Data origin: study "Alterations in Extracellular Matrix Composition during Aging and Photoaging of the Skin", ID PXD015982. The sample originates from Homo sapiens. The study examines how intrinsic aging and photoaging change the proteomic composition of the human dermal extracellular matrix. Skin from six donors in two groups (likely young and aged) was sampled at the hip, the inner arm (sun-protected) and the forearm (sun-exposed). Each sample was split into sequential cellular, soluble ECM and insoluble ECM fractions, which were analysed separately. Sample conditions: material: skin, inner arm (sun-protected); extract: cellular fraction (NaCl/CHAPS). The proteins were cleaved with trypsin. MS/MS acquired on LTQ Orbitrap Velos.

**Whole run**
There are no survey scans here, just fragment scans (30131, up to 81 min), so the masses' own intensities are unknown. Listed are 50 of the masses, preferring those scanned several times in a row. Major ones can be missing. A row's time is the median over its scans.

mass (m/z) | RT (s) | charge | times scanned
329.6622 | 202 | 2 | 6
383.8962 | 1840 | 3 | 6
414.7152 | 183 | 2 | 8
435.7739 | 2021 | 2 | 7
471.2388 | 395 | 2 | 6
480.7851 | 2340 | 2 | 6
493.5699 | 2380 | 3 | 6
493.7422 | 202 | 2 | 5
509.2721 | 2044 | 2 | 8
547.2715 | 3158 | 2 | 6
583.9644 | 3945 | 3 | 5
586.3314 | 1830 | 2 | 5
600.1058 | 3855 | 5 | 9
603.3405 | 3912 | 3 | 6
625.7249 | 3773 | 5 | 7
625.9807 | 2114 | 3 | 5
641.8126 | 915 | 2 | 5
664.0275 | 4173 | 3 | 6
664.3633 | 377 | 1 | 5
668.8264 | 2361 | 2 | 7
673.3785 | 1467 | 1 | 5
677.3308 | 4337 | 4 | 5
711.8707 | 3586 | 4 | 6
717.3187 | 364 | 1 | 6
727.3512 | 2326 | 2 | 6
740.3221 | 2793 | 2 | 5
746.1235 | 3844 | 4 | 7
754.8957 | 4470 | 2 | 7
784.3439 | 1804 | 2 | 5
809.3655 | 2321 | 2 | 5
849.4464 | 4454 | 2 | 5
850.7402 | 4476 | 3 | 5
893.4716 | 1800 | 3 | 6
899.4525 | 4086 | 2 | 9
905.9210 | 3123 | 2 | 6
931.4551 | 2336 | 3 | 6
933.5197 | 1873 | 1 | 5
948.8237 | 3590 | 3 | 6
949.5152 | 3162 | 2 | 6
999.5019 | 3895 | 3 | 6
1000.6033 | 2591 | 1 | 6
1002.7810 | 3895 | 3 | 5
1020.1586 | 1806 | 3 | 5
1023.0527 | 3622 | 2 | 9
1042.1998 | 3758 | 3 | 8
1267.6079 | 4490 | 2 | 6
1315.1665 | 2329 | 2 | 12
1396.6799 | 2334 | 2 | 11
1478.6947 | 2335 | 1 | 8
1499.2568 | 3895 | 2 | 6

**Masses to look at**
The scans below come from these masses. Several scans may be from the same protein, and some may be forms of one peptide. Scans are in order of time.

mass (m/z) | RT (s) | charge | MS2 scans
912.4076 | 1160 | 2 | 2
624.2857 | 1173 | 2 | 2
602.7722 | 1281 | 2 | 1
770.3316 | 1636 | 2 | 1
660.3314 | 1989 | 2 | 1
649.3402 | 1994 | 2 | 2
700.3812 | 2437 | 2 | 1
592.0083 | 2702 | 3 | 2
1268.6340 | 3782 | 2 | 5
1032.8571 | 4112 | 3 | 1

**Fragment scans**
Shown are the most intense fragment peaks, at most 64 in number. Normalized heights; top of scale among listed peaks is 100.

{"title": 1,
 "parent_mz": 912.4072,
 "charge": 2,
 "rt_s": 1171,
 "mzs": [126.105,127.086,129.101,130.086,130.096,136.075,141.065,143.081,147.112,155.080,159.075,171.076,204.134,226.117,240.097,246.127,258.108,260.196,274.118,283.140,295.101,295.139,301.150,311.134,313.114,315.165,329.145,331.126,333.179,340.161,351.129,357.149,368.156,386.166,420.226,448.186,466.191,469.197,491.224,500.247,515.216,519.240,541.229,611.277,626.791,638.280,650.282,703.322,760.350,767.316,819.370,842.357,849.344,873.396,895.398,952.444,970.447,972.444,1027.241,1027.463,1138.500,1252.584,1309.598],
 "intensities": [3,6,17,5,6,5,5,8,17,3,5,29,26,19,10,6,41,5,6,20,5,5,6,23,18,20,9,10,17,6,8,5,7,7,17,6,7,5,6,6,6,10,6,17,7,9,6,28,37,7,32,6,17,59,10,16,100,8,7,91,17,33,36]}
Peak identities: 127.09 is GP-CO internal | 129.10 is y1-H2O | 130.09 is y1-NH3 | 143.08 is P(ox)G-CO internal | 147.11 is y1 | 155.08 is GP internal | 159.08 is a2 | 171.08 is P(ox)G internal | 204.13 is y2 | 226.12 is PQ internal | 240.10 is P(ox)GS-H2O internal | 258.11 is P(ox)GS internal | 283.14 is GPQ internal | 315.17 is y3-H2O | 329.15 is P(ox)GSA internal | 333.18 is y3 | 340.16 is GPQG internal | 386.17 is P(ox)GSAG internal | 515.22 is b6 | 519.24 is y5 | 626.79 is y13^2+ | 703.32 is y7 | 760.35 is y8 | 819.37 is y18^2+ | 873.40 is y9 | 952.44 is y10-H2O | 970.45 is y10 | 1027.46 is y11 | 1138.50 is y12-NH3 | 1252.58 is y13 | 1309.60 is y14
Candidate sequences:
1. GEP(ox)GSAGPQGPP(ox)GPSGEEGK [moderate, 70%]
From: Collagen alpha-2(I) chain (COL1A2, P08123), if the peptide is right

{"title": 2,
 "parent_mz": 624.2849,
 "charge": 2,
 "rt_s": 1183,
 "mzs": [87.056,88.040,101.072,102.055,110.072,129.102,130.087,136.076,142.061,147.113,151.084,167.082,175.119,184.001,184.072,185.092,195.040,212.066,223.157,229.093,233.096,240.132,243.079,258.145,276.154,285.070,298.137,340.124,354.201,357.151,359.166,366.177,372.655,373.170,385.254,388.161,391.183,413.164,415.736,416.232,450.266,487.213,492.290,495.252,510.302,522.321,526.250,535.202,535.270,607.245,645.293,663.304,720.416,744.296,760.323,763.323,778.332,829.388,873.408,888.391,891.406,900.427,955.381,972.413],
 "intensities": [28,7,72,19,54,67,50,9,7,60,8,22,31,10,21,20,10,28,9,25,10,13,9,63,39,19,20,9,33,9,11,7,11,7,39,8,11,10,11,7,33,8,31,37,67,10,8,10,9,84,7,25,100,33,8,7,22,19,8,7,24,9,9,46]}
Peak identities: 87.06 is a1 | 88.04 is D immonium | 101.07 is Q immonium | 102.06 is E immonium | 110.07 is H immonium | 129.10 is y1-H2O | 130.09 is y1-NH3 | 147.11 is y1 | 212.07 is b2-NH3 | 229.09 is b2 | 258.15 is y2-H2O | 276.15 is y2 | 340.12 is b3-NH3 | 357.15 is b3 | 366.18 is IDH internal | 388.16 is HID(na) internal | 413.16 is y3 | 526.25 is y4 | 645.29 is y5-H2O | 663.30 is y5 | 760.32 is y6-H2O | 778.33 is y6 | 873.41 is y7-H2O | 955.38 is b8-NH3 | 972.41 is b8
Candidate sequences:
1. NNQIDHIDEK + a sodium ion in place of a proton (+21.982 Da) (site open) [strong, 90%]
From: Lumican (LUM, P51884)

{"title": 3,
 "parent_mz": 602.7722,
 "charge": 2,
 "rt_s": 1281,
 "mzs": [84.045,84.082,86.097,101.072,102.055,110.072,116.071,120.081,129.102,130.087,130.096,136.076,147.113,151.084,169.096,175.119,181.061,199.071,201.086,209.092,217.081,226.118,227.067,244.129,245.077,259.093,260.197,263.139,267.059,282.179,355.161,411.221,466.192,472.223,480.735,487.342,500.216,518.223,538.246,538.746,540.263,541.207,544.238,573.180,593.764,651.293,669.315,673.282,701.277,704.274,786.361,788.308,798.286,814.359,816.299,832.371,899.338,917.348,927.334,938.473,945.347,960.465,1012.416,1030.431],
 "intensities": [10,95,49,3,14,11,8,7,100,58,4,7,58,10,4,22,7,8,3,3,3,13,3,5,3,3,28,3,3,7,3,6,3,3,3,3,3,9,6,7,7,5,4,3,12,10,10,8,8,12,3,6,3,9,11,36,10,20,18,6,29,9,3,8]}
Peak identities: 84.05 is E-H2O immonium | 84.08 is K-NH3 immonium | 86.10 is L/I immonium | 102.06 is a1 | 129.10 is y1-H2O | 130.09 is y1-NH3 | 136.08 is Y immonium | 147.11 is y1 | 217.08 is a2 | 227.07 is b2-H2O | 244.13 is DK internal | 245.08 is b2 | 259.09 is EE internal | 260.20 is y2 | 355.16 is b3-H2O | 411.22 is y3 | 472.22 is y7-NH3^2+ | 480.74 is y7^2+ | 518.22 is b4-H2O | 538.25 is y8^2+ | 538.75 is y8^2+ M+1 | 540.26 is y4 | 573.18 is YEEE(na) internal | 593.76 is parent-H2O^2+ | 651.29 is y5-H2O | 814.36 is y6-H2O | 832.37 is y6 | 917.35 is a7 | 927.33 is b7-H2O | 945.35 is b7 | 960.47 is y7
Candidate sequences:
1. EDKYEEEIK with a sodium ion in place of a proton (+21.982 Da) (unlocalised) [strong, 90%]
From: Tropomyosin alpha-4 chain (TPM4, P67936) (or a close relative)

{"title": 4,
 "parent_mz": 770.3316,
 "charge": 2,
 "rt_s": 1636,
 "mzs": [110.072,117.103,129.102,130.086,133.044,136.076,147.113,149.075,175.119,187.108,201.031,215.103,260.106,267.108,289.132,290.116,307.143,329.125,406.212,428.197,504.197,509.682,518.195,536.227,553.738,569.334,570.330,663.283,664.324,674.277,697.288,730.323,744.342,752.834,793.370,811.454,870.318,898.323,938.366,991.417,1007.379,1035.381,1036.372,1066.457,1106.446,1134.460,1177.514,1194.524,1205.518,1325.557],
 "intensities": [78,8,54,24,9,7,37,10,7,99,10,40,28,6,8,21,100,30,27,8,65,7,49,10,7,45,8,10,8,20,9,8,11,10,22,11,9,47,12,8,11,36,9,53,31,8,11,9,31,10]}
Peak identities: 110.07 is H immonium | 129.10 is y1-H2O | 130.09 is y1-NH3 | 133.04 is C(cam) immonium | 147.11 is y1 | 187.11 is a2 | 215.10 is b2 | 260.11 is MQ internal | 289.13 is y2-H2O | 290.12 is y2-NH3 | 307.14 is y2 | 406.21 is y3 | 509.68 is b9-NH3^2+ | 518.20 is b9^2+ | 663.28 is y11^2+ | 793.37 is y6 | 898.32 is b8 | 1035.38 is b9 | 1066.46 is y9 | 1134.46 is b10 | 1194.52 is y10 | 1325.56 is y11
Candidate sequences:
1. DVMQGTDEHVVC(cam)K and a sodium ion in place of a proton (+21.982 Da), position not fixed by the fragments [strong, 90%]
From: Immunoglobulin heavy constant mu (IGHM, P01871)

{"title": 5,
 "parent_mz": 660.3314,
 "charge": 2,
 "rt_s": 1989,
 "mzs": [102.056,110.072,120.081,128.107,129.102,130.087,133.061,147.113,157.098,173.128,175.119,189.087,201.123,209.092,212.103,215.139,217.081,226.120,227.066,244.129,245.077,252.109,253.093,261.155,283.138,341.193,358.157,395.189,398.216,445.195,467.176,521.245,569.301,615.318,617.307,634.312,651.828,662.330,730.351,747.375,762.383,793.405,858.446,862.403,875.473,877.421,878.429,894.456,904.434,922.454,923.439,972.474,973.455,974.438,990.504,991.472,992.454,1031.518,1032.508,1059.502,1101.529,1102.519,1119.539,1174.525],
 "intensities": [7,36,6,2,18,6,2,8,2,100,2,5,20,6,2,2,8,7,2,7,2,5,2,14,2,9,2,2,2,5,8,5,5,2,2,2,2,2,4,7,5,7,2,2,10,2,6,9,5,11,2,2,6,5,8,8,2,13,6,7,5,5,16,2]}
Peak identities: nothing assigned
Candidate sequences: unknown

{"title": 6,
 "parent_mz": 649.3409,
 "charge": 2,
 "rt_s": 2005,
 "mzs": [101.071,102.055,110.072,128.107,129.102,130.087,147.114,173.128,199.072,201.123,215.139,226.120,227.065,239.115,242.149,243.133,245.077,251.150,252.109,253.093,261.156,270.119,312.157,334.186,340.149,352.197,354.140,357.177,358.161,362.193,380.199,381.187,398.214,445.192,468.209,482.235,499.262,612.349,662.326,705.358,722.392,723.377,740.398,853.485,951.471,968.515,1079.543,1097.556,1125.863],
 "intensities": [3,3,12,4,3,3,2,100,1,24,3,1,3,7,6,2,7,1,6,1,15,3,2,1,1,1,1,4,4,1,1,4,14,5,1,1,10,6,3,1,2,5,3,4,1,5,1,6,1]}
Peak identities: 101.07 is Q immonium | 102.06 is E immonium | 110.07 is H immonium | 129.10 is y1-H2O | 130.09 is y1-NH3 | 147.11 is y1 | 173.13 is a2 | 201.12 is b2 | 215.14 is LT internal | 227.07 is ED-H2O internal | 239.12 is TH internal | 242.15 is LQ internal | 243.13 is LE internal | 245.08 is ED internal | 252.11 is HN internal | 261.16 is y2 | 312.16 is b3-H2O | 334.19 is LTH-H2O internal | 340.15 is LED-H2O internal | 352.20 is LTH internal | 357.18 is DLQ internal | 358.16 is LED internal | 362.19 is y6-NH3^2+ | 381.19 is y3-NH3 | 398.21 is y3 | 445.19 is b4 | 482.24 is y4-NH3 | 499.26 is y4 | 612.35 is y5 | 722.39 is y6-H2O | 723.38 is y6-NH3 | 740.40 is y6 | 853.49 is y7 | 968.52 is y8 | 1079.54 is y9-H2O | 1097.56 is y9
Candidate sequences:
1. SLEDLQLTHNK [very strong, 99%]
From: Lumican (LUM, P51884)

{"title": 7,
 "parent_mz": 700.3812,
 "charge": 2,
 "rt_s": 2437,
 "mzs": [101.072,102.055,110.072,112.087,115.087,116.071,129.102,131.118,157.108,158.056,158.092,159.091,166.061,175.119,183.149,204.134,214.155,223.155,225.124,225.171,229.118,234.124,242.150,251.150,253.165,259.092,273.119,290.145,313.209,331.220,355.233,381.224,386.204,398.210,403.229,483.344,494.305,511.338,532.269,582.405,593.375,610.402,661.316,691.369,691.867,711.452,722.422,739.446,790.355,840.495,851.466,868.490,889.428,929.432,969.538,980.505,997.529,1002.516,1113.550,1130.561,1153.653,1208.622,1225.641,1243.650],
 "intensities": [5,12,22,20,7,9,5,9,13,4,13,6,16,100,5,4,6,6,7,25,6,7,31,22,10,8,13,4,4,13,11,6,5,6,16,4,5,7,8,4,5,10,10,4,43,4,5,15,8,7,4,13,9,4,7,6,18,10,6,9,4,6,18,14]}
Peak identities: 101.07 is Q immonium | 102.06 is E immonium | 112.09 is R-NH3 immonium | 157.11 is y1-H2O | 158.09 is y1-NH3 | 175.12 is y1 | 214.16 is IQ-CO internal | 229.12 is VE internal | 242.15 is IQ internal | 253.17 is b2-NH3 | 259.09 is EE internal | 273.12 is y2-NH3 | 290.15 is y2 | 355.23 is IQL internal | 381.22 is b3-NH3 | 386.20 is y3-NH3 | 403.23 is y3 | 494.31 is b4-NH3 | 511.34 is b4 | 532.27 is y4 | 582.41 is a5 | 593.38 is b5-NH3 | 610.40 is b5 | 661.32 is y5 | 691.37 is parent-H2O^2+ | 691.87 is parent-NH3^2+ | 711.45 is a6 | 722.42 is b6-NH3 | 739.45 is b6 | 790.36 is y6 | 840.50 is a7 | 851.47 is b7-NH3 | 868.49 is b7 | 889.43 is y7 | 969.54 is a8 | 980.51 is b8-NH3 | 997.53 is b8 | 1002.52 is y8 | 1113.55 is y9-NH3 | 1130.56 is y9 | 1208.62 is b10-NH3 | 1225.64 is b10 | 1243.65 is y10
Candidate sequences:
1. RIQLVEEELDR [very strong, 99%]
From: Tropomyosin alpha-4 chain (TPM4, P67936) (or a close relative)

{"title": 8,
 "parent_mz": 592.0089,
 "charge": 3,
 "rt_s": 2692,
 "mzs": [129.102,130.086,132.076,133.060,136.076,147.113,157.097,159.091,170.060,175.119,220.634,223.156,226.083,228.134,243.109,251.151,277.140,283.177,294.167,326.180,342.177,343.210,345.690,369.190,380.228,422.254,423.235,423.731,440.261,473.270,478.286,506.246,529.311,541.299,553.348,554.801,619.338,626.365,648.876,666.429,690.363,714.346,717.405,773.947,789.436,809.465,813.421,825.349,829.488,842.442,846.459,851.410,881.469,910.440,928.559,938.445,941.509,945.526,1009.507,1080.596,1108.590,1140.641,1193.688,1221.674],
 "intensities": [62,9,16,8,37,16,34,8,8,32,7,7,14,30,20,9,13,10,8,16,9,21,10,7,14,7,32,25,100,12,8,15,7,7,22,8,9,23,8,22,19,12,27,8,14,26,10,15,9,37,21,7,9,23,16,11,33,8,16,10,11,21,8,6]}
Peak identities: 129.10 is a2 | 136.08 is Y immonium | 157.10 is b2 | 175.12 is y1 | 220.63 is y4^2+ | 223.16 is LH-CO internal | 228.13 is b3 | 251.15 is LH internal | 294.17 is HR internal | 326.18 is y3-NH3 | 343.21 is y3 | 369.19 is RPD internal | 422.25 is y4-H2O | 423.24 is y4-NH3 | 423.73 is b8^2+ | 440.26 is y4 | 473.27 is b9^2+ | 478.29 is ALHR internal | 506.25 is HRPD internal | 553.35 is y5 | 554.80 is b10^2+ | 648.88 is y11^2+ | 666.43 is y6 | 717.41 is y12^2+ | 773.95 is y13^2+ | 809.47 is y14^2+ | 829.49 is y7 | 846.46 is b8 | 928.56 is y8 | 945.53 is b9 | 1080.60 is a10 | 1108.59 is b10 | 1140.64 is y10 | 1221.67 is b11
Candidate sequences:
1. GVALHRPDVYLLPPAR [very strong, 99%]
From: Immunoglobulin heavy constant mu (IGHM, P01871) (or a close relative)

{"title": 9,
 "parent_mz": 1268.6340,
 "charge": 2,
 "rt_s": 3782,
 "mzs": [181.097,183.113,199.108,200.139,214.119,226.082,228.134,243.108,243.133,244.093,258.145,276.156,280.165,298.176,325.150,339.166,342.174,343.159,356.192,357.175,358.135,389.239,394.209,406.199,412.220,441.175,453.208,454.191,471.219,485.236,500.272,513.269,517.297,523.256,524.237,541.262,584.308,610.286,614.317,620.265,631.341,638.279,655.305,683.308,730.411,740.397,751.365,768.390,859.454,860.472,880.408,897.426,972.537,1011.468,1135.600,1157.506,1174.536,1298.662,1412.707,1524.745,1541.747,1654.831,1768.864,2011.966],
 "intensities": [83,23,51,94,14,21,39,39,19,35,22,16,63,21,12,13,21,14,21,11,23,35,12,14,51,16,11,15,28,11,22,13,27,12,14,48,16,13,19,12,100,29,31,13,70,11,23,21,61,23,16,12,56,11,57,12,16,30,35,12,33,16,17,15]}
Peak identities: 181.10 is PT-H2O internal | 199.11 is PT internal | 200.14 is a2 | 214.12 is VN internal | 226.08 is NE-H2O internal | 228.13 is b2 | 243.11 is NQ internal | 243.13 is LE internal | 244.09 is NE internal | 258.15 is y2-H2O | 276.16 is y2 | 280.17 is PTV-H2O internal | 298.18 is PTV internal | 325.15 is VNE-H2O internal | 339.17 is ENL-H2O internal | 343.16 is VNE internal | 356.19 is NQL internal | 357.18 is ENL internal | 358.14 is NEN internal | 389.24 is y3 | 406.20 is YLE internal | 412.22 is PTVN internal | 441.18 is NYY internal | 471.22 is NENL internal | 485.24 is NQLE internal | 500.27 is y4-NH3 | 517.30 is y4 | 541.26 is PTVNE internal | 614.32 is y5-NH3 | 631.34 is y5 | 655.31 is PTVNEN internal | 730.41 is y6 | 740.40 is a7 | 751.37 is b7-NH3 | 768.39 is b7 | 859.45 is y7 | 972.54 is y8 | 1135.60 is y9 | 1298.66 is y10 | 1412.71 is y11 | 1541.75 is y12 | 1654.83 is y13 | 1768.86 is y14 | 2011.97 is y16
Candidate sequences:
1. NIPTVNENLENYYLEVNQLEK [very strong, 99%]
From: Lumican (LUM, P51884)

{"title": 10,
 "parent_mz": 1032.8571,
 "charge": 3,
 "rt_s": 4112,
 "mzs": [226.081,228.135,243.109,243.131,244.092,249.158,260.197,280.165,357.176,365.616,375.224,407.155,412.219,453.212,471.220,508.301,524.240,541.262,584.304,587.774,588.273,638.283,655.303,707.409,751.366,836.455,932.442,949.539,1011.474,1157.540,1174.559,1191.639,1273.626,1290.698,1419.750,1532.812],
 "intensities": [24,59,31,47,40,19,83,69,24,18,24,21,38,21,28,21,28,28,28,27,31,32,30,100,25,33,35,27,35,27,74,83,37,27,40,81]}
Peak identities: 226.08 is NE-H2O internal | 228.14 is b2 | 243.11 is NQ internal | 244.09 is NE internal | 260.20 is y2 | 357.18 is ENL internal | 375.22 is y3 | 407.16 is ENY internal | 412.22 is PTVN internal | 471.22 is NENL internal | 541.26 is PTVNE internal | 655.30 is PTVNEN internal | 707.41 is y5 | 751.37 is b7-NH3 | 836.46 is y6 | 949.54 is y7 | 1191.64 is y9 | 1290.70 is y10 | 1419.75 is y11
Candidate sequences:
1. NIPTVNENLENYYLEVNQLEK(cam)FDIK [weak, 40%]
From: Lumican (LUM, P51884), if the peptide is right

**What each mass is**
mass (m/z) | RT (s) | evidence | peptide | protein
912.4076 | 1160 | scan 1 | GEP(ox)GSAGPQGPP(ox)GPSGEEGK (uncertain) | COL1A2, if the peptide is right
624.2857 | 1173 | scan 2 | NNQIDHIDEK + a sodium ion in place of a proton (+21.982 Da) (site open) | LUM
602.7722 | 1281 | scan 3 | EDKYEEEIK plus a sodium ion in place of a proton (+21.982 Da), site not determined | TPM4 (or a close relative)
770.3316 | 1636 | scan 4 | DVMQGTDEHVVC(cam)K plus a sodium ion in place of a proton (+21.982 Da), site not determined | IGHM
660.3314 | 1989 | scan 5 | unknown | -
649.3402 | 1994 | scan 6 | SLEDLQLTHNK | LUM
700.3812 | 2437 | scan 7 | RIQLVEEELDR | TPM4 (or a close relative)
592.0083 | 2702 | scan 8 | GVALHRPDVYLLPPAR | IGHM (or a close relative)
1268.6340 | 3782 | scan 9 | NIPTVNENLENYYLEVNQLEK | LUM
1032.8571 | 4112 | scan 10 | NIPTVNENLENYYLEVNQLEK(cam)FDIK (only a guess) | LUM, if the peptide is right

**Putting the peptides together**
- Scans 2, 6 and 9: 3 peptides of Lumican (LUM, P51884). These scans cover residues 75-84, 138-148 and 268-288 of its 338 residues. Scan 10 may belong here too.
- Scans 3 and 7: 2 peptides of Tropomyosin alpha-4 chain (TPM4, P67936). These scans cover residues 55-65 and 182-190 of its 248 residues. Each could also come from a close relative.
- Scans 4 and 8: 2 peptides of Immunoglobulin heavy constant mu (IGHM, P01871). These scans cover residues 77-89 and 323-338 of its 474 residues. 1 of the peptides could also come from a close relative.